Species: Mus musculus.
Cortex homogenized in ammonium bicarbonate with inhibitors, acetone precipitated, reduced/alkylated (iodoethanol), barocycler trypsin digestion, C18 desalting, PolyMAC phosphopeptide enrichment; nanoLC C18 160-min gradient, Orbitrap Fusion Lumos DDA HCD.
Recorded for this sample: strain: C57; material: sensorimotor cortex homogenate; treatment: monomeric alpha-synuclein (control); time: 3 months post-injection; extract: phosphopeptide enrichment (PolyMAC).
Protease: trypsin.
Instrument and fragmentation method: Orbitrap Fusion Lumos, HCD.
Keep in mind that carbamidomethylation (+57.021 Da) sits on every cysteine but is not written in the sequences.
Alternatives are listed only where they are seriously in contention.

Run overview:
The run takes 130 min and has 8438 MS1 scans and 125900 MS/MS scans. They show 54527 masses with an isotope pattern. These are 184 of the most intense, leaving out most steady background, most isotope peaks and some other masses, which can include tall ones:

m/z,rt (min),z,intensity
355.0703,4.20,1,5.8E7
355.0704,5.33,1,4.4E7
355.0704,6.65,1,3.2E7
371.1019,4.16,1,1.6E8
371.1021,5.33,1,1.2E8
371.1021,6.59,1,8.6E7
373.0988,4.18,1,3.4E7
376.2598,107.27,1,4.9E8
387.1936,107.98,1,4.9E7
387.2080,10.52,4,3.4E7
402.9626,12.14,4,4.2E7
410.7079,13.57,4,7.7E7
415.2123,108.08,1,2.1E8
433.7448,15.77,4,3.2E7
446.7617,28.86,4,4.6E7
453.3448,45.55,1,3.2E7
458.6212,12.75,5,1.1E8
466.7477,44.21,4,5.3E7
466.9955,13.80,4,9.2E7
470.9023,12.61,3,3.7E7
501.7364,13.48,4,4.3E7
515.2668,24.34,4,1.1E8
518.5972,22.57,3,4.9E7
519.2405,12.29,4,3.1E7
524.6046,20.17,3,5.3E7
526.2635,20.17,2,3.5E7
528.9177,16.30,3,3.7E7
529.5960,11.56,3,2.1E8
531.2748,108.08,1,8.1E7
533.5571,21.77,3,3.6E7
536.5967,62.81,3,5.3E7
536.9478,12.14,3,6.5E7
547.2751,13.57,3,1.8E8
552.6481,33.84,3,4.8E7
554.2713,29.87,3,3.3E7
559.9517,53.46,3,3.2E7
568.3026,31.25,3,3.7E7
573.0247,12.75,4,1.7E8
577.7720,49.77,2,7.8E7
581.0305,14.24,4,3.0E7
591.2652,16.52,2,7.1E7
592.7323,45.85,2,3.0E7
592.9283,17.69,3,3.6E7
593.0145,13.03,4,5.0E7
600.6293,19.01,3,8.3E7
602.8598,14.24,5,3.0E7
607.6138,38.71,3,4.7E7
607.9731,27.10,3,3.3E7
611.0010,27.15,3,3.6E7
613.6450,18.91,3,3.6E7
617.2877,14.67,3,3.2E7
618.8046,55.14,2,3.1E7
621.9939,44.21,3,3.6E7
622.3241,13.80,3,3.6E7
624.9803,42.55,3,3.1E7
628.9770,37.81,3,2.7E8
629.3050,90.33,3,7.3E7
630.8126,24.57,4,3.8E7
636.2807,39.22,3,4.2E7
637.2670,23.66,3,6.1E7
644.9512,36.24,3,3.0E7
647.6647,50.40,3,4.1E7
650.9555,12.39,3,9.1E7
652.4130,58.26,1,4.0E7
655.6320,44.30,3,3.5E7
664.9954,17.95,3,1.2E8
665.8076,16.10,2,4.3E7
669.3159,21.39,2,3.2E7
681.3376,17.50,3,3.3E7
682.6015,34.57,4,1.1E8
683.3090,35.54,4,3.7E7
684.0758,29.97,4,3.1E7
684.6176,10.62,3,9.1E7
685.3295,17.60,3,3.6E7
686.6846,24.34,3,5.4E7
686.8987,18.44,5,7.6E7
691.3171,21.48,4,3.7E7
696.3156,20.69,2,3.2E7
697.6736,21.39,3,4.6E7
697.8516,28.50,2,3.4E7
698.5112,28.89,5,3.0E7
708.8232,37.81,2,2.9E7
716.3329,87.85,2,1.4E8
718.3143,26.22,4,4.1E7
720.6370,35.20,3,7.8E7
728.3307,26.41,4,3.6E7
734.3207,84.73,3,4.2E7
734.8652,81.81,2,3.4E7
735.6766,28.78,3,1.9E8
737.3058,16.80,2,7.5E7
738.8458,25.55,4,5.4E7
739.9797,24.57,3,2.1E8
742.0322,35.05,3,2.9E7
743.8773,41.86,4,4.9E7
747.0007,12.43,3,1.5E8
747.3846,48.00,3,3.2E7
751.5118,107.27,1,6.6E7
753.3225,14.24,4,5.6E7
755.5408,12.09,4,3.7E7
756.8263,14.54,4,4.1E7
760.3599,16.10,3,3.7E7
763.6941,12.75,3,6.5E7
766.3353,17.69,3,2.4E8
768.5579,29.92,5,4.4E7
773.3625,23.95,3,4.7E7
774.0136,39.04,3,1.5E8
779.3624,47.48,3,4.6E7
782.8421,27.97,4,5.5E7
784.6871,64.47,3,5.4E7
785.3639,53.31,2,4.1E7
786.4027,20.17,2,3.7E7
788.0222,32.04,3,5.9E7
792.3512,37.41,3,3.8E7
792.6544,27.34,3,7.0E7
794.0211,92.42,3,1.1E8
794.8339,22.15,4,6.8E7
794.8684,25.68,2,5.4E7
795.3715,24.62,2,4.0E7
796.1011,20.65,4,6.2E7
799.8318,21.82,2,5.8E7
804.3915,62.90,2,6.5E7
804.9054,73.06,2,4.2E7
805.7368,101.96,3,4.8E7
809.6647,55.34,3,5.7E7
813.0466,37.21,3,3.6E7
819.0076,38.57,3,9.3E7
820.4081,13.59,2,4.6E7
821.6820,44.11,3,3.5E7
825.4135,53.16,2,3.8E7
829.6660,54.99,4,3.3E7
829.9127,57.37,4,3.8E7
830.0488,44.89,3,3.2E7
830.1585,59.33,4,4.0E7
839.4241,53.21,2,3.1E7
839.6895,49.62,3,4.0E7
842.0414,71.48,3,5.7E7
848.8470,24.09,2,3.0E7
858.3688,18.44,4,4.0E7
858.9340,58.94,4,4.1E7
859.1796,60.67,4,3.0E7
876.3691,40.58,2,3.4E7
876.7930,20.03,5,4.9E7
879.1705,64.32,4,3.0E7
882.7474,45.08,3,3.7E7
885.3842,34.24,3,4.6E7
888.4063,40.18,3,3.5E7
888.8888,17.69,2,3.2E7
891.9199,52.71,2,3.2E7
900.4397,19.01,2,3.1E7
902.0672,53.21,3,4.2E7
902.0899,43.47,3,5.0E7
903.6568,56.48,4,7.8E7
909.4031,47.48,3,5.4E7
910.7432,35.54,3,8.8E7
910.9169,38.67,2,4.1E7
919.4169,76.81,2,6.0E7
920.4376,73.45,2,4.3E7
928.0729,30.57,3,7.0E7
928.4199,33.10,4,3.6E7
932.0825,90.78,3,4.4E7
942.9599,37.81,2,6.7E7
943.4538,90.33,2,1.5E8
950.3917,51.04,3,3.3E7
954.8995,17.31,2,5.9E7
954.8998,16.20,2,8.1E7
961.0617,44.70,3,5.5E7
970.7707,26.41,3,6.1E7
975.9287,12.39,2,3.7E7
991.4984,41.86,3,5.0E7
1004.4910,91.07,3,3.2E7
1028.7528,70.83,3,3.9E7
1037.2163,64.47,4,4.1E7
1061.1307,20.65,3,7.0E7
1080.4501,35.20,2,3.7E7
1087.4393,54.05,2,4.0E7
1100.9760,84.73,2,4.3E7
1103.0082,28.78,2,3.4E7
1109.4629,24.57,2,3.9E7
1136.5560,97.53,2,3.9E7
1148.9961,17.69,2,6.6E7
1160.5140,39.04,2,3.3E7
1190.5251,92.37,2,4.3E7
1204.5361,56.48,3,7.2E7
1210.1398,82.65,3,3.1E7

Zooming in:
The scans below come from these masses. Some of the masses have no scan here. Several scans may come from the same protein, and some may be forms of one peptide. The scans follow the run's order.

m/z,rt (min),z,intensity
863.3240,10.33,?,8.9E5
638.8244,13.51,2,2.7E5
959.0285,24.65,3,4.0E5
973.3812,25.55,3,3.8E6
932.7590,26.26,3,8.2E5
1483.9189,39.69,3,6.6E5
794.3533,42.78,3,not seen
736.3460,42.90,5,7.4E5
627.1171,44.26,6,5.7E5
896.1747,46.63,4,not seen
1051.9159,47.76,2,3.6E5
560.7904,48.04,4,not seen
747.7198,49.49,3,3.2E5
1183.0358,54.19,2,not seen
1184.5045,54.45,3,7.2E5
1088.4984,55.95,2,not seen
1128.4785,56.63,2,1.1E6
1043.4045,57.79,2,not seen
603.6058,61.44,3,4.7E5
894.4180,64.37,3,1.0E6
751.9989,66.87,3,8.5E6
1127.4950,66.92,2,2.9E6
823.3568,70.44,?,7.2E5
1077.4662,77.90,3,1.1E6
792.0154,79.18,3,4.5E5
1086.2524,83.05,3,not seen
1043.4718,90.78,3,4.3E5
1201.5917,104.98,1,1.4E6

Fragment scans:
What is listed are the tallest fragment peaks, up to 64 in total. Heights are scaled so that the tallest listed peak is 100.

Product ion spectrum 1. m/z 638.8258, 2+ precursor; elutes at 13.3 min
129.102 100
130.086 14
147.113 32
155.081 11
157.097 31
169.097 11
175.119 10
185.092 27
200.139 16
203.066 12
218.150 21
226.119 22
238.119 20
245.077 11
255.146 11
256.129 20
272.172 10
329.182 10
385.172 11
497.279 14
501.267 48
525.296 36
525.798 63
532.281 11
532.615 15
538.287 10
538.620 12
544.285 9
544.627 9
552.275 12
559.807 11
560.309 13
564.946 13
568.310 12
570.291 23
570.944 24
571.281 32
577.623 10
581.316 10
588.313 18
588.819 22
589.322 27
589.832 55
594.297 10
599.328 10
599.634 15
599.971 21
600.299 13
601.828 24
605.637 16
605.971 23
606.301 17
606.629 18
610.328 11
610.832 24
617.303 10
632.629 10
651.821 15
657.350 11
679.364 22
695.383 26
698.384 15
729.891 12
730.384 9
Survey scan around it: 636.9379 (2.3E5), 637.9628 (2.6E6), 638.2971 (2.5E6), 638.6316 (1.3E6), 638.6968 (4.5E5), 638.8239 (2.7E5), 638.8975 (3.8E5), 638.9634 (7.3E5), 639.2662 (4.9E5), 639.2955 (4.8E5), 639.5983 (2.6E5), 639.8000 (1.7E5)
Proposed peptides: unidentified

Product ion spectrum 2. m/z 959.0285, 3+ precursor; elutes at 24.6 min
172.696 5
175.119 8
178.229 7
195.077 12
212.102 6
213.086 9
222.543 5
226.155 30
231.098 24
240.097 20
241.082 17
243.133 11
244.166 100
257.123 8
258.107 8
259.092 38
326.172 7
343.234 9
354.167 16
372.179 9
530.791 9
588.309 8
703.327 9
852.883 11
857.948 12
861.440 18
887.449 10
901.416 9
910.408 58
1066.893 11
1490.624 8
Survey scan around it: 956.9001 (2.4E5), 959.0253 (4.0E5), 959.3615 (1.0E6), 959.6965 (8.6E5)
Proposed peptides: {"EELEQQT[+79.9663]DGDCDEEDDDKDGEVPK": 0.90}
Source protein: Translocation protein SEC62 (Sec62, Q8BU14)
Assignments:
y2-H2O 226.155
a2 231.098
int EQ-H2O 240.097
b2-H2O 241.082
int EL 243.133
y2 244.166
int QQ 257.123
int EQ 258.107
b2 259.092
int EVP 326.172
y3 343.234
b3-H2O 354.167
b3 372.179
y8 887.449
y13 1490.624

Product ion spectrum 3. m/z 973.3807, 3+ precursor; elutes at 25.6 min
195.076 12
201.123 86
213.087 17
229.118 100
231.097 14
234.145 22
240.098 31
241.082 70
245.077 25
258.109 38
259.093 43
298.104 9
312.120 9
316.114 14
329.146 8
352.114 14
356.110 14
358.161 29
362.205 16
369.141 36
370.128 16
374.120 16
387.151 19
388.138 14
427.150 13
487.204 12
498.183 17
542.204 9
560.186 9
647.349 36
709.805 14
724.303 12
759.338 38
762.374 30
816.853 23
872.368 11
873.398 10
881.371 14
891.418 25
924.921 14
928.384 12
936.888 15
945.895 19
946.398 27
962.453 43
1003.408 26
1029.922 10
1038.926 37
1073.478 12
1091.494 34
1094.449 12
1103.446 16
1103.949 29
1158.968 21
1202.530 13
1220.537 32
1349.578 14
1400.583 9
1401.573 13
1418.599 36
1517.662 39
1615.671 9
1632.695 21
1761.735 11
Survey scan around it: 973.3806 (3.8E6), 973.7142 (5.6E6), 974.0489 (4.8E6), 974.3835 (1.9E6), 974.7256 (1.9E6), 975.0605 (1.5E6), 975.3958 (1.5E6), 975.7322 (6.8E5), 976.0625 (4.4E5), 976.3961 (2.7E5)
Proposed peptides: {"VEEEQEADEEDVS[+79.9663]EEEAEDREGASK": 0.99}
Source protein: Thioredoxin-related transmembrane protein 1 (Tmx1, Q8VBT0)
Assignments:
a2 201.123
b2 229.118
int EE-CO 231.097
y2 234.145
int EQ-H2O 240.098
int EE-H2O 241.082
int DE 245.077
int EQ 258.109
int EE 259.093
int EAD-H2O 298.104
int EAD 316.114
int QEA 329.146
int DEE-H2O 356.110
b3 358.161
y4 362.205
int EEQ-H2O 369.141
int DEE 374.120
int EEQ 387.151
int EEE 388.138
b4 487.204
y6 647.349
y13-H3PO4++ 709.805
y14-H3PO4++ 759.338
y7 762.374
y15-H3PO4++ 816.853
y8-H2O 873.398
y16-H3PO4++ 881.371
y8 891.418
y17-H3PO4++ 945.895
y17-H3PO4++ isotope 946.398
y9 962.453
y18-H3PO4++ 1003.408
y19-H3PO4++ 1038.926
y10-H2O 1073.478
y10 1091.494
y20-H3PO4++ 1103.446
y20-H3PO4++ isotope 1103.949
y11-H2O 1202.530
y11 1220.537
y12 1349.578
y13-H3PO4 1418.599
y14-H3PO4 1517.662
y15-H3PO4 1632.695
y16-H3PO4 1761.735

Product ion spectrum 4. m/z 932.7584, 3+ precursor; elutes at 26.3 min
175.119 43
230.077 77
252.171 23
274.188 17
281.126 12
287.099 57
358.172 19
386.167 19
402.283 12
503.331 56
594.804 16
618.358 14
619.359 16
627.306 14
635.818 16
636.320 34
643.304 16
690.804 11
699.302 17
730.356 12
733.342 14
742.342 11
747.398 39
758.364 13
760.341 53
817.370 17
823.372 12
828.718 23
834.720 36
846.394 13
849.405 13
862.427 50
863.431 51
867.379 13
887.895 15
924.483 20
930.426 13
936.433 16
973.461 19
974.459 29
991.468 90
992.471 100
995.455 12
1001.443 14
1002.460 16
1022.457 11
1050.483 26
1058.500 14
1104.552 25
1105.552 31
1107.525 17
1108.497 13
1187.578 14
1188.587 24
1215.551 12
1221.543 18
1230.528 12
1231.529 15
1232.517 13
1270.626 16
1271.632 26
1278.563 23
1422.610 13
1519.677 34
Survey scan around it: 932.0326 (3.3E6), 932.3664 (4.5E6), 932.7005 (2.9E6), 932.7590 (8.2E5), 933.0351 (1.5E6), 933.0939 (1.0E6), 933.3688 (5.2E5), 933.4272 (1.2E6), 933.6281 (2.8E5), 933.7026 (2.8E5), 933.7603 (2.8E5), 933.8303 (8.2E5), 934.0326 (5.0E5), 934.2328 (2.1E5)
Proposed peptides: {"KS[+79.9663]TGQLNVNPGTPGSGGGGGGSGNTTTAER": 0.60, "KST[+79.9663]GQLNVNPGTPGSGGGGGGSGNTTTAER": 0.30}
Source protein: Protein furry homolog (Fry, E9Q8I9)
Assignments (first sequence):
y1 175.119
y3-NH3 358.172
y18++ 760.341
y8 849.405
y21++ 887.895
b9-H3PO4 924.483
y9 936.433
b9 1022.457
y11 1050.483
y14 1221.543
y15 1278.563
y17 1422.610
y18 1519.677

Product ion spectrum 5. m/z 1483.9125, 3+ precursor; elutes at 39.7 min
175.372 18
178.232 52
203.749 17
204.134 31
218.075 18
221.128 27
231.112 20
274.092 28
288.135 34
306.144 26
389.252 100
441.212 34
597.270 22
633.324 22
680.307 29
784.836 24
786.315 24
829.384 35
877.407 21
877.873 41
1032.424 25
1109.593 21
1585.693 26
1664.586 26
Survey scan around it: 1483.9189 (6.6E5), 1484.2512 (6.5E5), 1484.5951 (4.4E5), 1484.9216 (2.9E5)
Proposed peptides: not identified

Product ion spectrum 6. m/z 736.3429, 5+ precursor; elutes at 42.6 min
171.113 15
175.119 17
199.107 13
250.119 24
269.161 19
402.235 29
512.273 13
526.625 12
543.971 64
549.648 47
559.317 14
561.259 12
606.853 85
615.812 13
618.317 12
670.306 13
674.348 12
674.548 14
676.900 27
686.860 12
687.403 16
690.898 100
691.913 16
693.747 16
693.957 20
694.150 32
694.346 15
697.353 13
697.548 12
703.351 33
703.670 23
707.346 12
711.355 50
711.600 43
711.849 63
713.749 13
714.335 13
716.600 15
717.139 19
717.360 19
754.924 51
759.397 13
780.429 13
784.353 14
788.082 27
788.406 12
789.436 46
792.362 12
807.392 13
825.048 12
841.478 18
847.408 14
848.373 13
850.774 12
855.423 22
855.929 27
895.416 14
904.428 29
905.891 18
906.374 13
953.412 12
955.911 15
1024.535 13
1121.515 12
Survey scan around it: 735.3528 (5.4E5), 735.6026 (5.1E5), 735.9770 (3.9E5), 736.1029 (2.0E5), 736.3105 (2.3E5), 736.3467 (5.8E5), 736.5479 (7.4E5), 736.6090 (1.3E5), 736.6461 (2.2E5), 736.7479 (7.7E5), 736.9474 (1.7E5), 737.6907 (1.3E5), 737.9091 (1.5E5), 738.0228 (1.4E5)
Proposed peptides: {"AQGIRPRPPPAAPAQS[+79.9663]PPQS[+79.9663]PAHSPPGS[+79.9663]PVHTHI": 0.30, "AQGIRPRPPPAAPAQS[+79.9663]PPQSPAHS[+79.9663]PPGS[+79.9663]PVHTHI": 0.15, "AQGIRPRPPPAAPAQS[+79.9663]PPQS[+79.9663]PAHSPPGSPVHT[+79.9663]HI": 0.10, "AQGIRPRPPPAAPAQS[+79.9663]PPQSPAHS[+79.9663]PPGSPVHT[+79.9663]HI": 0.05, "another sequence or form": 0.40}
Source protein: Copine-5 (Cpne5, Q8JZW4), if the peptide is right
Assignments (first sequence):
y2 269.161
y10-H3PO4++ 512.273
y10++ 561.259
b12++ 606.853
b14++ 690.898
b15++ 754.924
b16-H3PO4++ 789.436
y17++ 953.412
y10 1121.515

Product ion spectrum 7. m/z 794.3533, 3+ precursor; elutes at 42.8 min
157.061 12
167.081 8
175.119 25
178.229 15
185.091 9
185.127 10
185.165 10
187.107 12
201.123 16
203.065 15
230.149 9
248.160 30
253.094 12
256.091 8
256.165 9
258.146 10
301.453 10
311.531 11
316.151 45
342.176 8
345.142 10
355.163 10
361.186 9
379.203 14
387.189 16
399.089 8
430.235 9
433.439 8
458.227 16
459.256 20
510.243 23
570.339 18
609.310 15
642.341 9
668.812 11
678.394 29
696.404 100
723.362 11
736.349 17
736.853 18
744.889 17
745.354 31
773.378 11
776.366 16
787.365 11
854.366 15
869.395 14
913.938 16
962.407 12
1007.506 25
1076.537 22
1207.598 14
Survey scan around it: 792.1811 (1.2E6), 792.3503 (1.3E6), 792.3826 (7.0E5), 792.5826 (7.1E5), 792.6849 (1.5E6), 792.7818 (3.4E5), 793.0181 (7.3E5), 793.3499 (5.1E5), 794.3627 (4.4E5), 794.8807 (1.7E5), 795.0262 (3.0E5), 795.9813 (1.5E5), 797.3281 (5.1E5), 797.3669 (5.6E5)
Proposed peptides: {"SDIAAAQQSGM[+15.9949]SLSNS[+79.9663]KVMMTK": 0.50, "SDIAAAQQSGM[+15.9949]SLS[+79.9663]NSKVMMTK": 0.35, "another sequence or form": 0.15}
Source protein: Septin 8 (Septin8, B1AQZ0), if the peptide is right
Assignments (first sequence):
b2 203.065
y2-H2O 230.149
y2 248.160
int IAA 256.165
b3 316.151
int AAAQ 342.176
y3-H2O 361.186
y3 379.203
b4 387.189
b5 458.227
y4 510.243
y5 609.310
y15-NH3++ 854.366
y17++ 962.407
y9-H3PO4 1007.506
y11-H3PO4 1207.598

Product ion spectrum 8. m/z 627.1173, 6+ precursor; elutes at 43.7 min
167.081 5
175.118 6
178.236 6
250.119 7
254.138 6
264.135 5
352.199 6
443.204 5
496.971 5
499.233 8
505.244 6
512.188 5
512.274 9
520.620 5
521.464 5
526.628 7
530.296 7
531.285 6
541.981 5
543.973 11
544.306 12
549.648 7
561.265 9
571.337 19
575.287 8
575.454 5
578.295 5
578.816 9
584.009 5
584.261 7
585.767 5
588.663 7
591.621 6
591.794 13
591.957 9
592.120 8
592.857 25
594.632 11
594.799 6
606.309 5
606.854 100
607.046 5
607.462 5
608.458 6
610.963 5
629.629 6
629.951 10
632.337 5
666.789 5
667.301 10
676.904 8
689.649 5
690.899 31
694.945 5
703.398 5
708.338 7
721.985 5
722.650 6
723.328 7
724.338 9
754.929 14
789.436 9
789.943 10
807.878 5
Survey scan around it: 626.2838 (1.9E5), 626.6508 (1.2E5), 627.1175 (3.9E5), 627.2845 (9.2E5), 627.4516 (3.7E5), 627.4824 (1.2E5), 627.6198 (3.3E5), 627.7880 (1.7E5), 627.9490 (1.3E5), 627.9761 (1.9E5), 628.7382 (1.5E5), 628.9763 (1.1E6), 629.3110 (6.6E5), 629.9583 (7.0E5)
Proposed peptides: {"AQGIRPRPPPAAPAQS[+79.9663]PPQS[+79.9663]PAHS[+79.9663]PPGS[+79.9663]PVHTHI": 0.50, "AQGIRPRPPPAAPAQS[+79.9663]PPQS[+79.9663]PAHS[+79.9663]PPGSPVHT[+79.9663]HI": 0.05, "another sequence or form": 0.45}
Source protein: Copine-5 (Cpne5, Q8JZW4), if the peptide is right
Assignments (first sequence):
y4++ 254.138
y6++ 352.199
y10-H3PO4++ 512.274
y10++ 561.265
b11++ 571.337
b12++ 606.854
b14++ 690.899
y18+++ 694.945
y6 703.398
b15++ 754.929
b16-H3PO4++ 789.436
b16-H3PO4++ isotope 789.943

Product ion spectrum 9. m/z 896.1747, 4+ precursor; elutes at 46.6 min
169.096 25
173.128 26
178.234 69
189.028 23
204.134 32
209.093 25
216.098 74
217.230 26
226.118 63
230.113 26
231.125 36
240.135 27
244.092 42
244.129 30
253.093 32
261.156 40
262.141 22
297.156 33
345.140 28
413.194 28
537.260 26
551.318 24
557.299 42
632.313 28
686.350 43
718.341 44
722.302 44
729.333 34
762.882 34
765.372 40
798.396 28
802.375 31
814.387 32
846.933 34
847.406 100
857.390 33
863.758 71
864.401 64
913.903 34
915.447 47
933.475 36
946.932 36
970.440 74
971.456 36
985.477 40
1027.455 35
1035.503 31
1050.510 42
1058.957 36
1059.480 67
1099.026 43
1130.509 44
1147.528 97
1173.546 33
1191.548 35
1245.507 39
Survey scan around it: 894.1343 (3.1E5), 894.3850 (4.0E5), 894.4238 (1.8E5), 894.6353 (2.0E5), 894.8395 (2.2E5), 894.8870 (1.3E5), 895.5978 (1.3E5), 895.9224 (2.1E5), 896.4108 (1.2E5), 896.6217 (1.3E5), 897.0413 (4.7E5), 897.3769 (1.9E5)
Proposed peptides: {"AGPAWMVTRS[+79.9663]EGHEEKPLPPAQSQTQEGGPAAGK picked at isotope +2": 0.30, "AGPAWMVT[+79.9663]RSEGHEEKPLPPAQSQTQEGGPAAGK picked at isotope +2": 0.20, "AGPAWMVTRSEGHEEKPLPPAQS[+79.9663]QTQEGGPAAGK picked at isotope +2": 0.05, "another sequence or form": 0.45}
Source protein: Microtubule-associated protein 6 (Map6, Q7TSJ2), if the peptide is right
Assignments (first sequence):
y2 204.134
b3 226.118
b4 297.156
y7 557.299
y8 686.350
b13-NH3++ 722.302
b8 814.387
y10 915.447
b28+++ 1027.455

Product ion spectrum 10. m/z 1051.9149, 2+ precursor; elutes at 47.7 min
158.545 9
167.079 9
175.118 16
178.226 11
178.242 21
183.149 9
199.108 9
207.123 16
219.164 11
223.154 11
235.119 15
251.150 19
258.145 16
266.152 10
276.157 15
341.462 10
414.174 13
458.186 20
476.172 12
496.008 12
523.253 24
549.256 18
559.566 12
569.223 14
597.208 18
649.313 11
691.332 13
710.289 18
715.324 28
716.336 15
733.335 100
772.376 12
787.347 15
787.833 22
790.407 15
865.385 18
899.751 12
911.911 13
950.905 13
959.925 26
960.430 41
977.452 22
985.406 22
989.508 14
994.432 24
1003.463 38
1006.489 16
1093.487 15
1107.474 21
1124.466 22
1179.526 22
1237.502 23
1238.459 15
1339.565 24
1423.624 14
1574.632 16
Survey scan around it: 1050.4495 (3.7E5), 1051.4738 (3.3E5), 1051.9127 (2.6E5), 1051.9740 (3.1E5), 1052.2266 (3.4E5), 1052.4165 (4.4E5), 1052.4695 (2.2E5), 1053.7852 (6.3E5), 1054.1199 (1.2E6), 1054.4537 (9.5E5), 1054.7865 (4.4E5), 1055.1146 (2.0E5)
Proposed peptides: {"QSS[+79.9663]FPHCSDLMPSGSEEK": 0.45, "QS[+79.9663]SFPHCSDLMPSGSEEK": 0.40}
Source protein: Potassium voltage-gated channel subfamily A member 4 (Kcna4, Q61423)
Assignments (first sequence):
y2-H2O 258.145
y2 276.157
y5 549.256
int PHCSD 597.208
y7-H2O 715.324
y7 733.335
y14++ 787.347
y9-NH3 960.430
y9 977.452
y11 1179.526
y12 1339.565

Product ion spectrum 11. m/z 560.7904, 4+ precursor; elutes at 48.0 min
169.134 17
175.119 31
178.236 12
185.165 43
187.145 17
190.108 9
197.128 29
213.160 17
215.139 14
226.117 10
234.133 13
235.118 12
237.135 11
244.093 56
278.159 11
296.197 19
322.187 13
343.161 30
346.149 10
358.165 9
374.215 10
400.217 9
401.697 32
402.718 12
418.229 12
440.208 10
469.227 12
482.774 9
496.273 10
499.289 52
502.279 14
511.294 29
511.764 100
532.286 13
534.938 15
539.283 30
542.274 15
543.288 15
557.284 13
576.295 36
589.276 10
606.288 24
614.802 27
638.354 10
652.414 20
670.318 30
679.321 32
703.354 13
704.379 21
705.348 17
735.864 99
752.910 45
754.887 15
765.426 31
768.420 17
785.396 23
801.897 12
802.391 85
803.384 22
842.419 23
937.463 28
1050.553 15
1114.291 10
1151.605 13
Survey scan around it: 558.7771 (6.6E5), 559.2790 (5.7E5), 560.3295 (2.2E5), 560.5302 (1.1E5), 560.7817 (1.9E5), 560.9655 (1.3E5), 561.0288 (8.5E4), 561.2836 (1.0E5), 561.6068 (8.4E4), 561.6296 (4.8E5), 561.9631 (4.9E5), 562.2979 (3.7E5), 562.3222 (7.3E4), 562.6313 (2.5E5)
Proposed peptides: {"DQVPVVPGSLKGQS[+79.9663]PTAPGPTK": 0.80, "DQVPVVPGS[+79.9663]LKGQSPTAPGPTK": 0.10}
Source protein: Microtubule-associated protein 6 (Map6, Q7TSJ2)
Assignments (first sequence):
int APG 226.117
b2 244.093
int VPV 296.197
b3 343.161
b4 440.208
y5 499.289
y11-H3PO4++ 511.764
y16+++ 534.938
b5 539.283
b6 638.354
y15-H3PO4++ 704.379
y16-H3PO4++ 752.910
y8 768.420
b15++ 785.396
y16++ 801.897
y17-H2O++ 842.419

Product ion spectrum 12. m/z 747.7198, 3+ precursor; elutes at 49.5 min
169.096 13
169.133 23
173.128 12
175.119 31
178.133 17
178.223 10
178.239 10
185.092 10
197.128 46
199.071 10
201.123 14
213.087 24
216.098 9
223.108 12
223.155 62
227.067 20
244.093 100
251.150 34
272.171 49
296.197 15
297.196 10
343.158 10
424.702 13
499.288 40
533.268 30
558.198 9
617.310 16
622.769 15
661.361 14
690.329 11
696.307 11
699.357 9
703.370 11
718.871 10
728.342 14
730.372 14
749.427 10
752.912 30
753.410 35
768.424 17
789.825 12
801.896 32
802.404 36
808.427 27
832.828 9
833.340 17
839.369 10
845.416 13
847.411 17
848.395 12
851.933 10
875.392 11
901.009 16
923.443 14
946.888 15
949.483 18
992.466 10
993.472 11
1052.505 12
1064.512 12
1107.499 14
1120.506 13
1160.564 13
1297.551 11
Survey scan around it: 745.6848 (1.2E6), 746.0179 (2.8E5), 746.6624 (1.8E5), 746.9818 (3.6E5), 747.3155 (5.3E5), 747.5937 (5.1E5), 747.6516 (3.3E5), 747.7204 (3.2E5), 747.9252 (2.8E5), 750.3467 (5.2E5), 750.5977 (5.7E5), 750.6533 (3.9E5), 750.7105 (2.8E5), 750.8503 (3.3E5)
Proposed peptides: {"DQVPVVPGSLKGQS[+79.9663]PTAPGPTK picked at isotope +1": 0.70, "DQVPVVPGSLKGQSPT[+79.9663]APGPTK picked at isotope +1": 0.05, "another sequence or form": 0.25}
Source protein: Microtubule-associated protein 6 (Map6, Q7TSJ2), if the peptide is right
Assignments (first sequence):
a2 216.098
b2-NH3 227.067
b2 244.093
int VPV 296.197
b3 343.158
y5 499.288
b14-NH3++ 728.342
y16-H3PO4++ 752.912
y16-H3PO4++ isotope 753.410
y8 768.424
y16++ 801.896
y16++ isotope 802.404
y19++ 949.483
y11 1120.506

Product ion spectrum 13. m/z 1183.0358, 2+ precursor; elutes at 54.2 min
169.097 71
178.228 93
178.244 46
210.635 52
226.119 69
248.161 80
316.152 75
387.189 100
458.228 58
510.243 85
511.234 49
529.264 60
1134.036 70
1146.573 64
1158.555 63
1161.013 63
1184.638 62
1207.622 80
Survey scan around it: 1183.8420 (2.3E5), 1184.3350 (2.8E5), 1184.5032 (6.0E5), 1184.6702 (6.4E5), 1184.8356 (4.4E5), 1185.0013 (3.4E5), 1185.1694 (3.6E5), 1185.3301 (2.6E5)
Proposed peptides: {"SDIAAAQQSGMSLSNS[+79.9663]KVMMTK": 0.45, "SDIAAAQQSGMSLS[+79.9663]NSKVMMTK": 0.35, "SDIAAAQQSGMS[+79.9663]LSNSKVMMTK": 0.10}
Source protein: Septin 8 (Septin8, B1AQZ0)
Assignments (first sequence):
y2 248.161
b3 316.152
b4 387.189
b5 458.228
y4 510.243
b6 529.264
y11-H3PO4 1207.622

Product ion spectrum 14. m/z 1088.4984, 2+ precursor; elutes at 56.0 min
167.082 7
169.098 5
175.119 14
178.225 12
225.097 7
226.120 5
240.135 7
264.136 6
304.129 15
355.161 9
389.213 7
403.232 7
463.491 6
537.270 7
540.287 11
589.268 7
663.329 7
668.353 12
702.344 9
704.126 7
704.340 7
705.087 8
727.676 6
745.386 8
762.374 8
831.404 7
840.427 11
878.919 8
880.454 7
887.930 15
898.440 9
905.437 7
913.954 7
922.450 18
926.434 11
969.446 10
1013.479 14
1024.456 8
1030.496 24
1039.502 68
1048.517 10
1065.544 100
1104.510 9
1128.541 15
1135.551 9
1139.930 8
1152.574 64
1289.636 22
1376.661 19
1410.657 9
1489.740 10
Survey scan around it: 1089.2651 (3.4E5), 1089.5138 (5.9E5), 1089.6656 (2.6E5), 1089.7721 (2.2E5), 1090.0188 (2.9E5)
Proposed peptides: {"SFS[+79.9663]LGDLSHSPQTAQHVER": 0.95}
Source protein: Coiled-coil domain-containing protein 177 (Ccdc177, Q3UHB8)
Assignments:
y1 175.119
int SH 225.097
int PQ 226.120
b3-H3PO4 304.129
y3 403.232
y4 540.287
b6-H3PO4 589.268
y5 668.353
b7-H3PO4 702.344
y13++ 745.386
y15++ 831.404
y7 840.427
y16++ 887.930
y17-H3PO4++ 922.450
b9-H3PO4 926.434
b10-H3PO4 1013.479
p-H3PO4++ 1039.502
y9-NH3 1048.517
y9 1065.544
y10-NH3 1135.551
y10 1152.574
y11 1289.636
y12 1376.661
b14-H3PO4 1410.657
y13 1489.740

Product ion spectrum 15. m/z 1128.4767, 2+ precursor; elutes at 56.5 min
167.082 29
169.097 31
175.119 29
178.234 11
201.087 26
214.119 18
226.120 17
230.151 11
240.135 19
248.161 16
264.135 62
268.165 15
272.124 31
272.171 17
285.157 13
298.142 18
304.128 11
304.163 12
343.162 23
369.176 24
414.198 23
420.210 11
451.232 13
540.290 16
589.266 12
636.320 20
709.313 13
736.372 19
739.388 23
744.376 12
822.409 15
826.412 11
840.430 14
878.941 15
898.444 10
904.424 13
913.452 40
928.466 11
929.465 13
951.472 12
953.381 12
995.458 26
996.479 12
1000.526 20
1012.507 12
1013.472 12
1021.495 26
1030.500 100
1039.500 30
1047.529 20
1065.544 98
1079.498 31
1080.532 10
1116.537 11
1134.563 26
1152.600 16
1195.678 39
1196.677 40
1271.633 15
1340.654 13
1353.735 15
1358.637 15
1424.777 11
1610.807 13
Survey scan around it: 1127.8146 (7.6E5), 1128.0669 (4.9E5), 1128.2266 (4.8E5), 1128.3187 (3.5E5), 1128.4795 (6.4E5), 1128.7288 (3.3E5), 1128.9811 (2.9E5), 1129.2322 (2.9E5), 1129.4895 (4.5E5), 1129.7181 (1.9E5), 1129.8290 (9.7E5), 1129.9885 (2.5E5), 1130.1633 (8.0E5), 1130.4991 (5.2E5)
Relative to scan 14, the neutral mass is about 79.96 Da heavier. Recurring here: scan 14's y1, y4, y7 and y9.
Proposed peptides: {"S[+79.9663]FSLGDLSHS[+79.9663]PQTAQHVER": 0.60, "SFS[+79.9663]LGDLSHS[+79.9663]PQTAQHVER": 0.35}
Source protein: Coiled-coil domain-containing protein 177 (Ccdc177, Q3UHB8)
Assignments (first sequence):
y1 175.119
b3-H3PO4 304.128
y2 304.163
y4 540.290
b6-H3PO4 589.266
y11-H3PO4++ 636.320
y13-H3PO4++ 736.372
y6 739.388
y7 840.430
y16-H3PO4++ 878.941
y8-NH3 951.472
y9-H2O 1047.529
y9 1065.544
p-H3PO4++ 1079.498
y10-H3PO4 1134.563
y11-H3PO4 1271.633

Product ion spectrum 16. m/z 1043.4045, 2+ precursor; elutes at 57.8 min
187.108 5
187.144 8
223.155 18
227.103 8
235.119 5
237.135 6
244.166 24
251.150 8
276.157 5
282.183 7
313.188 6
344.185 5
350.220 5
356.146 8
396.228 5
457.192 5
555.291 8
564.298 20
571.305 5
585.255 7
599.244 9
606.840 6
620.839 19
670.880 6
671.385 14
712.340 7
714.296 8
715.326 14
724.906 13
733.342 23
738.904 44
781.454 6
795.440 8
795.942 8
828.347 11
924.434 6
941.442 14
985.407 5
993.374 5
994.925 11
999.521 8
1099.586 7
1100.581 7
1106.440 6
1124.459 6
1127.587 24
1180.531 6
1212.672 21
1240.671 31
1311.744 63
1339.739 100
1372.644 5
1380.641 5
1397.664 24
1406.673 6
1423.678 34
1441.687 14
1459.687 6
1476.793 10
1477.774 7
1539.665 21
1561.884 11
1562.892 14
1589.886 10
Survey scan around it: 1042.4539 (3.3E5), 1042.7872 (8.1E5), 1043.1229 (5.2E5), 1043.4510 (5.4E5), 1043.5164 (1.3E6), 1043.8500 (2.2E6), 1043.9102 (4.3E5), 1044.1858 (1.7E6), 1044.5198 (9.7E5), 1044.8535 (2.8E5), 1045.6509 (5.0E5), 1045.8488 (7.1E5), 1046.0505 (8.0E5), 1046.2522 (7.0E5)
Proposed peptides: {"[-17.0265]-QSSFPHCS[+79.9663]DLMPSGSEEK": 0.45, "[-17.0265]-QSS[+79.9663]FPHCSDLMPSGSEEK": 0.05, "[-17.0265]-QS[+79.9663]SFPHCSDLMPSGSEEK": 0.05, "another sequence or form": 0.45}
Source protein: Potassium voltage-gated channel subfamily A member 4 (Kcna4, Q61423), if the peptide is right
Assignments (first sequence):
y2 276.157
y7-H2O 715.326
y7 733.342
b10-H3PO4 1124.459

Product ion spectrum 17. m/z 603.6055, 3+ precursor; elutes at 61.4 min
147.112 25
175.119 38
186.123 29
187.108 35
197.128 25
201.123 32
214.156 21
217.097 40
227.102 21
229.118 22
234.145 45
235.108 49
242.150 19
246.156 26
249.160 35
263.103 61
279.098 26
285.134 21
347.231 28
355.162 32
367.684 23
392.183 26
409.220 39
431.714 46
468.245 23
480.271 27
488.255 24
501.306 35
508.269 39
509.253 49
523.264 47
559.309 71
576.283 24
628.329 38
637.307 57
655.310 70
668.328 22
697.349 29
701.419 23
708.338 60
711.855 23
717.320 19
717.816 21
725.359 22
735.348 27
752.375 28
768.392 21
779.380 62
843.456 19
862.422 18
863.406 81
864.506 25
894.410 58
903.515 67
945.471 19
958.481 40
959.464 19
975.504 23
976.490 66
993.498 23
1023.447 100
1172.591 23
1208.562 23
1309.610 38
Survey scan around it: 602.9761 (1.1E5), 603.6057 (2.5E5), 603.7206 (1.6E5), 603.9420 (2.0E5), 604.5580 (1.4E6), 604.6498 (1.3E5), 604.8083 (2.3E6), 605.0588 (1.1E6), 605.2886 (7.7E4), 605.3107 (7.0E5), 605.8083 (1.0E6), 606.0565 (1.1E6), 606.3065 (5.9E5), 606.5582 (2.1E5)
Proposed peptides: {"FDLYDVDSKS[+79.9663]PDLSK": 0.95}
Source protein: Copine-5 (Cpne5, Q8JZW4)
Assignments:
y1 147.112
y2 234.145
a2 235.108
b2 263.103
y3 347.231
int DLY 392.183
y5 559.309
y6-H3PO4 628.329
y12-H3PO4++ 668.328
y12++ 717.320
y12++ isotope 717.816
b6-H2O 735.348
y8-H3PO4 843.456
y9-H3PO4 958.481
y11-H3PO4 1172.591
Probable co-eluting peptide: QLFHPEQLITGKEDAANNYAR (4+), giving y1 175.119, b2 242.150, y2 246.156, y3 409.220, y4 523.264, y5 637.307, b6 752.375, y7 779.380, y8 894.410, y9 1023.447, y11 1208.562, y12 1309.610

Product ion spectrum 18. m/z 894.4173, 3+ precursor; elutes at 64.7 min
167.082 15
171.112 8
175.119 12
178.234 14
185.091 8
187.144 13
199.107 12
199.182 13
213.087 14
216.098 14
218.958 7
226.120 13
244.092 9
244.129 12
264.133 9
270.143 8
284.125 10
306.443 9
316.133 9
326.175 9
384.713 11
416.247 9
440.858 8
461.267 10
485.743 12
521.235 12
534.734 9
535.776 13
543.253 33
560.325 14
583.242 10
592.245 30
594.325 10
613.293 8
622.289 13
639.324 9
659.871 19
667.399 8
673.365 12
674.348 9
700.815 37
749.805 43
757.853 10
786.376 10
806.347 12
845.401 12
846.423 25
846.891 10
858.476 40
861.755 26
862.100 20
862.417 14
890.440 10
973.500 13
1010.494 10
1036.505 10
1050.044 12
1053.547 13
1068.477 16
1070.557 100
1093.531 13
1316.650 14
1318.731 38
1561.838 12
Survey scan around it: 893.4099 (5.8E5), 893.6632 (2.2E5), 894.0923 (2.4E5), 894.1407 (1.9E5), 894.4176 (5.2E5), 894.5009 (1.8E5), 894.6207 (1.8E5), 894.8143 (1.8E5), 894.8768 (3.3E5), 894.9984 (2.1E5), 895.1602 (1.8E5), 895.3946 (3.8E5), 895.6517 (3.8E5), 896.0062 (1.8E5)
Proposed peptides: {"TLGRRDS[+79.9663]SDDWEIPDGQITVGQR": 0.40, "T[+79.9663]LGRRDSSDDWEIPDGQITVGQR": 0.35, "TLGRRDSS[+79.9663]DDWEIPDGQITVGQR": 0.15}
Source protein: Serine/threonine-protein kinase B-raf (Braf, P28028)
Assignments (first sequence):
int LG 171.112
y1 175.119
int PD-CO 185.091
a2 187.144
int PD 213.087
b7-H3PO4++ 384.713
b9-H3PO4++ 485.743
b9++ 534.734
y10++ 535.776
b10-H3PO4++ 543.253
y5 560.325
b10-H2O++ 583.242
b10++ 592.245
b12-H3PO4++ 700.815
b12++ 749.805
b13++ 806.347
y8 858.476
p-H3PO4+++ 861.755
y9 973.500
y10-NH3 1053.547
y10 1070.557

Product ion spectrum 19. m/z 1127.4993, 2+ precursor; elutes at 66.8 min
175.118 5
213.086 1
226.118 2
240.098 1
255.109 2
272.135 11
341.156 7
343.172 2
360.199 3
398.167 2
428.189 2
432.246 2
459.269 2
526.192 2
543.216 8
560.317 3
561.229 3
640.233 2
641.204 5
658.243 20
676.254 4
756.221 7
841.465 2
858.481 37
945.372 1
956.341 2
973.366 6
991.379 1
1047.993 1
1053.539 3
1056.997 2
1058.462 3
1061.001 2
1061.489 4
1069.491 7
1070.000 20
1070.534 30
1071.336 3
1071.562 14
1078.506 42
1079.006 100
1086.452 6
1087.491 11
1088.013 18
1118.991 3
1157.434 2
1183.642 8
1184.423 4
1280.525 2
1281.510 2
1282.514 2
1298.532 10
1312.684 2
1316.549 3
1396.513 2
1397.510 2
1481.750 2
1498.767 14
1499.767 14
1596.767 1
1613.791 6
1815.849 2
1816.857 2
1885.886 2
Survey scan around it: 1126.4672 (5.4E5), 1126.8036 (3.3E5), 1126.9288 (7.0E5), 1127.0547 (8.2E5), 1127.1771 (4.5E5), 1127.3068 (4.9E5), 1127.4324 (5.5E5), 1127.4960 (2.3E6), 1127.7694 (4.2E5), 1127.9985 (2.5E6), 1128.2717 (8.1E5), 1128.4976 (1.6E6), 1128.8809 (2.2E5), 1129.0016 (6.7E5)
Proposed peptides: {"RDS[+79.9663]SDDWEIPDGQITVGQR": 0.98}
Source protein: Serine/threonine-protein kinase B-raf (Braf, P28028)
Assignments:
y1 175.118
int PD 213.086
b2-NH3 255.109
b2 272.135
b3-H3PO4 341.156
y3-NH3 343.172
y3 360.199
int PDGQ 398.167
b4-H3PO4 428.189
y4 459.269
b5-H3PO4 543.216
y5 560.317
b6-H3PO4 658.243
b6 756.221
y8-NH3 841.465
y8 858.481
b8-H3PO4 973.366
y10-NH3 1053.539
b8 1071.336
p-H3PO4++ 1078.506
p-H3PO4++ isotope 1079.006
b9-H3PO4 1086.452
p-NH3++ 1118.991
y11 1183.642
b9 1184.423
b11-H3PO4 1298.532
y12 1312.684
b11 1396.513
b11 isotope 1397.510
y13-NH3 1481.750
y13 1498.767
y13 isotope 1499.767
y14-NH3 1596.767
y14 1613.791
y16 1815.849
y16 isotope 1816.857

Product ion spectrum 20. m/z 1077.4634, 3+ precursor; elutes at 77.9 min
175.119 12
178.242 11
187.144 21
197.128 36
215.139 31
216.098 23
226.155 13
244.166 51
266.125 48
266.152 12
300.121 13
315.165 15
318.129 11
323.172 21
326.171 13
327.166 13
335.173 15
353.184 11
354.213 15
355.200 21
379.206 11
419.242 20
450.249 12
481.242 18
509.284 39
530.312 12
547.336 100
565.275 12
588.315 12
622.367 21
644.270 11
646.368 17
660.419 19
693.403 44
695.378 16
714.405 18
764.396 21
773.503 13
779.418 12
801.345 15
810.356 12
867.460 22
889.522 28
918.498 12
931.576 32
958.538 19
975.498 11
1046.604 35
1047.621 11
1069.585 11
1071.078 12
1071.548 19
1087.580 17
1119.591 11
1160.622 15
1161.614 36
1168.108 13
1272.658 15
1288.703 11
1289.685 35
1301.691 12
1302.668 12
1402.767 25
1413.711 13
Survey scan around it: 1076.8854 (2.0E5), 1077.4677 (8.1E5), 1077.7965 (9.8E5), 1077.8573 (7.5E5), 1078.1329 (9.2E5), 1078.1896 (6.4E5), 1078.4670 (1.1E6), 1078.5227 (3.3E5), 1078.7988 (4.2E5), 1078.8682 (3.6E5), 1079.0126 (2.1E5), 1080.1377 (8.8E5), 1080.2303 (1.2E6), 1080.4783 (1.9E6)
Proposed peptides: {"LTESMTNVLEGDS[+79.9663]MDQDVES[+79.9663]PVAIHQPK": 0.30, "LTESMT[+79.9663]NVLEGDSMDQDVES[+79.9663]PVAIHQPK": 0.30, "LTES[+79.9663]MTNVLEGDSMDQDVES[+79.9663]PVAIHQPK": 0.25, "LT[+79.9663]ESMTNVLEGDSMDQDVES[+79.9663]PVAIHQPK": 0.05}
Source protein: G protein-activated inward rectifier potassium channel 2 (Kcnj6, Q0VB45)
Assignments (first sequence):
a2 187.144
b2-H2O 197.128
b2 215.139
y2-H2O 226.155
y2 244.166
int TES-H2O 300.121
int TNV 315.165
int TES 318.129
b3-H2O 326.171
y3-H2O 354.213
y3-NH3 355.200
int IHQ 379.206
int AIHQ 450.249
y4 509.284
y5 622.367
int PVAIHQ 646.368
y6 693.403
y8 889.522
y9-H3PO4 958.538
y10-H3PO4 1087.580
y12-H3PO4 1301.691

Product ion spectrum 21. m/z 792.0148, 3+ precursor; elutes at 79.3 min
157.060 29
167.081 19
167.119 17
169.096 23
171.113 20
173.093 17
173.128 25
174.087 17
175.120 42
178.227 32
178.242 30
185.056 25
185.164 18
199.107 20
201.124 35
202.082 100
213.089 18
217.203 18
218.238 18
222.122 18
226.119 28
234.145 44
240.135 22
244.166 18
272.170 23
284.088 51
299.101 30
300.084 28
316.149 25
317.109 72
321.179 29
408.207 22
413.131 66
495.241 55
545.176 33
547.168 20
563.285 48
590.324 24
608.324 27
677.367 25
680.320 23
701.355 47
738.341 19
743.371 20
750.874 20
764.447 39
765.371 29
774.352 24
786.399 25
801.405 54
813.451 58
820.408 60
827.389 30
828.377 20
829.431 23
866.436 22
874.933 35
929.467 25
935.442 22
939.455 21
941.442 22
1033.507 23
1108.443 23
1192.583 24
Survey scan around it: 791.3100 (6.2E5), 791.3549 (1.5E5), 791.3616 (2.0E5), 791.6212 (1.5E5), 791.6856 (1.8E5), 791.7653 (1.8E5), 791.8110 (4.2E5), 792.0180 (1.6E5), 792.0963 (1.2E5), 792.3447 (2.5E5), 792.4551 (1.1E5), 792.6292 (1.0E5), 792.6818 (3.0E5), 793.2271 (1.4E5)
Proposed peptides: {"NSDLFT[+79.9663]VLSRSSS[+79.9663]PDLSSSSK": 0.25, "NSDLFTVLSRSS[+79.9663]S[+79.9663]PDLSSSSK": 0.15, "NSDLFTVLSRS[+79.9663]SS[+79.9663]PDLSSSSK": 0.15, "NSDLFTVLS[+79.9663]RSSS[+79.9663]PDLSSSSK": 0.10, "another sequence or form": 0.35}
Source protein: Protein furry homolog (Fry, E9Q8I9), if the peptide is right
Assignments (first sequence):
a2 174.087
b2-NH3 185.056
b2 202.082
y2 234.145
b3-H2O 299.101
b3-NH3 300.084
int SDL 316.149
b3 317.109
y3 321.179
y4 408.207
y5 495.241
y6 608.324
y8 820.408

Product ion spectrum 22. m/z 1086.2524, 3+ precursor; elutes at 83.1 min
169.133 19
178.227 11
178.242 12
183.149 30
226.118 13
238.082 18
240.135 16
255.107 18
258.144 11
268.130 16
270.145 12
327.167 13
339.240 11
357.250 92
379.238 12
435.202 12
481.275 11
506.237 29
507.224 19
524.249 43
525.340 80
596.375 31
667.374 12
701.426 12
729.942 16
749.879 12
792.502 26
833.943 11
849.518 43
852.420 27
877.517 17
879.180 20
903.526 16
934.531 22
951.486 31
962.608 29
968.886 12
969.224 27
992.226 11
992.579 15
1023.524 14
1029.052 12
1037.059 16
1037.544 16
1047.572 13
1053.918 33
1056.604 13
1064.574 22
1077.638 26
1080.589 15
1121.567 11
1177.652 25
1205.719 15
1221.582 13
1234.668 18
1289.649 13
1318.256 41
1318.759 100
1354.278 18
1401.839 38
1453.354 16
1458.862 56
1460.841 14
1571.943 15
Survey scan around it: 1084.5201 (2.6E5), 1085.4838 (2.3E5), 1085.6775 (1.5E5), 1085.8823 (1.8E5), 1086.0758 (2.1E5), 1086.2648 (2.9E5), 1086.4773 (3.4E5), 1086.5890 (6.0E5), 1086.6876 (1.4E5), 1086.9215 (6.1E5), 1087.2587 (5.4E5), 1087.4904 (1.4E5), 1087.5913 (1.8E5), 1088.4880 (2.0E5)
Proposed peptides: {"GQS[+79.9663]PTAPGPTKDQGAVLLGPVKDLGPVAPAPIK": 0.80, "GQSPT[+79.9663]APGPTKDQGAVLLGPVKDLGPVAPAPIK": 0.10}
Source protein: Microtubule-associated protein 6 (Map6, Q7TSJ2)
Assignments (first sequence):
int APG 226.118
int APA 240.135
b3-H3PO4 255.107
int PTA 270.145
int TAPG 327.167
y3-H2O 339.240
y3 357.250
int PGPTK 481.275
b6-H3PO4 524.249
y5 525.340
y6 596.375
y14++ 701.426
y15++ 729.942
y8 792.502
y9 849.518
y10 962.608
y30+++ 968.886
y30+++ isotope 969.224
y11 1077.638
p-NH3+++ 1080.589
y12 1205.719
y27++ 1318.256
y27++ isotope 1318.759
y14 1401.839
y15 1458.862
y16 1571.943

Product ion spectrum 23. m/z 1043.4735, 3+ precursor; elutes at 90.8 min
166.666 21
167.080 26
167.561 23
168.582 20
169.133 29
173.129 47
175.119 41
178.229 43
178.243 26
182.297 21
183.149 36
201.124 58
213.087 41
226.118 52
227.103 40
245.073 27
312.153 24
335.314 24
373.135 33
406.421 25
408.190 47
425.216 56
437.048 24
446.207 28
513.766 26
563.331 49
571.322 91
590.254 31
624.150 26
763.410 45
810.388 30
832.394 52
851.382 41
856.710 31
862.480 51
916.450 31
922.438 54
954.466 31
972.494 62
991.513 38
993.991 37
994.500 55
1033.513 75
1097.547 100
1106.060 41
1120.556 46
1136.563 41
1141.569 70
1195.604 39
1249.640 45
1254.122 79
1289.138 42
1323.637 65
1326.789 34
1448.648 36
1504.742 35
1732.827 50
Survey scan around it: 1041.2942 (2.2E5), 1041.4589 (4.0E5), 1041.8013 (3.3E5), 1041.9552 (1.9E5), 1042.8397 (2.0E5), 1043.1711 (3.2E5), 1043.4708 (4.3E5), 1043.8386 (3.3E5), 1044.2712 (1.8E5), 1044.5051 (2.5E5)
Proposed peptides: {"SLS[+79.9663]SS[+79.9663]PQAQPPRPAELSDEEVAELFQR": 0.40, "SLSS[+79.9663]S[+79.9663]PQAQPPRPAELSDEEVAELFQR": 0.30, "SLS[+79.9663]S[+79.9663]SPQAQPPRPAELSDEEVAELFQR": 0.10, "another sequence or form": 0.20}
Source protein: GRIP1-associated protein 1 (Gripap1, Q8VD04)
Assignments (first sequence):
a2 173.129
y1 175.119
b2 201.124
int PQAQ 425.216
y4 563.331
y6 763.410
y7 862.480
y8 991.513
y18-NH3++ 1033.513
y19-NH3++ 1097.547
y19++ 1106.060
y9 1120.556
y20++ 1141.569
y22++ 1254.122
y15 1732.827

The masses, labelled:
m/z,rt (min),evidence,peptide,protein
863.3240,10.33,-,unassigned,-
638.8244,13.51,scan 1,unassigned,-
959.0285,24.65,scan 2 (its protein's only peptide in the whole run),EELEQQT[+79.9663]DGDCDEEDDDKDGEVPK,Sec62 (rests on one peptide)
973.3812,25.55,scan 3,VEEEQEADEEDVS[+79.9663]EEEAEDREGASK,Tmx1
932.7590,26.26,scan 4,KS[+79.9663]TGQLNVNPGTPGSGGGGGGSGNTTTAER (site uncertain),Fry
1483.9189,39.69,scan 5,unassigned,-
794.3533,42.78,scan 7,SDIAAAQQSGM[+15.9949]SLSNS[+79.9663]KVMMTK (only a guess),"Septin8, if the peptide is right"
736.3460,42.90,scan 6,AQGIRPRPPPAAPAQS[+79.9663]PPQS[+79.9663]PAHSPPGS[+79.9663]PVHTHI (only a guess),"Cpne5, if the peptide is right"
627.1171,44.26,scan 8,AQGIRPRPPPAAPAQS[+79.9663]PPQS[+79.9663]PAHS[+79.9663]PPGS[+79.9663]PVHTHI (uncertain),"Cpne5, if the peptide is right"
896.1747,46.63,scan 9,AGPAWMVTRS[+79.9663]EGHEEKPLPPAQSQTQEGGPAAGK picked at isotope +2 (only a guess),"Map6, if the peptide is right"
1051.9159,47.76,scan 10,QSS[+79.9663]FPHCSDLMPSGSEEK (site uncertain),Kcna4
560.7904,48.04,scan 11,DQVPVVPGSLKGQS[+79.9663]PTAPGPTK (site uncertain),Map6
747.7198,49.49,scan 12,DQVPVVPGSLKGQS[+79.9663]PTAPGPTK picked at isotope +1 (uncertain),"Map6, if the peptide is right"
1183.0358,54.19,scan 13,SDIAAAQQSGMSLSNS[+79.9663]KVMMTK (site uncertain),Septin8
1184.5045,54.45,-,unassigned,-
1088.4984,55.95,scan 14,SFS[+79.9663]LGDLSHSPQTAQHVER,Ccdc177
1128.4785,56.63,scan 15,S[+79.9663]FSLGDLSHS[+79.9663]PQTAQHVER (site uncertain),Ccdc177
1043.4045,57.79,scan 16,[-17.0265]-QSSFPHCS[+79.9663]DLMPSGSEEK (only a guess),"Kcna4, if the peptide is right"
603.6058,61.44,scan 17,FDLYDVDSKS[+79.9663]PDLSK,Cpne5
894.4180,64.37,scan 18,TLGRRDS[+79.9663]SDDWEIPDGQITVGQR (site uncertain),Braf
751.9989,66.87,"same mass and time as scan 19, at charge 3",RDS[+79.9663]SDDWEIPDGQITVGQR,Braf
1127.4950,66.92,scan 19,RDS[+79.9663]SDDWEIPDGQITVGQR,Braf
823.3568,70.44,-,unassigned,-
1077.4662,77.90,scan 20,LTESMTNVLEGDS[+79.9663]MDQDVES[+79.9663]PVAIHQPK (site uncertain),Kcnj6
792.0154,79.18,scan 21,NSDLFT[+79.9663]VLSRSSS[+79.9663]PDLSSSSK (only a guess),"Fry, if the peptide is right"
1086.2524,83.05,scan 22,GQS[+79.9663]PTAPGPTKDQGAVLLGPVKDLGPVAPAPIK (site uncertain),Map6
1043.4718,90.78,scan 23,SLS[+79.9663]SS[+79.9663]PQAQPPRPAELSDEEVAELFQR (site uncertain),Gripap1
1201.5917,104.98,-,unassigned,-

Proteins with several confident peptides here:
- Scans 11 and 22: 2 peptides of Microtubule-associated protein 6 (Map6, Q7TSJ2). These scans cover residues 619-662 of its 906 residues. Scans 9 and 12 may belong here too.
- Scans 18 and 19: 2 peptides of Serine/threonine-protein kinase B-raf (Braf, P28028). These scans cover residues 425-447 of its 751 residues.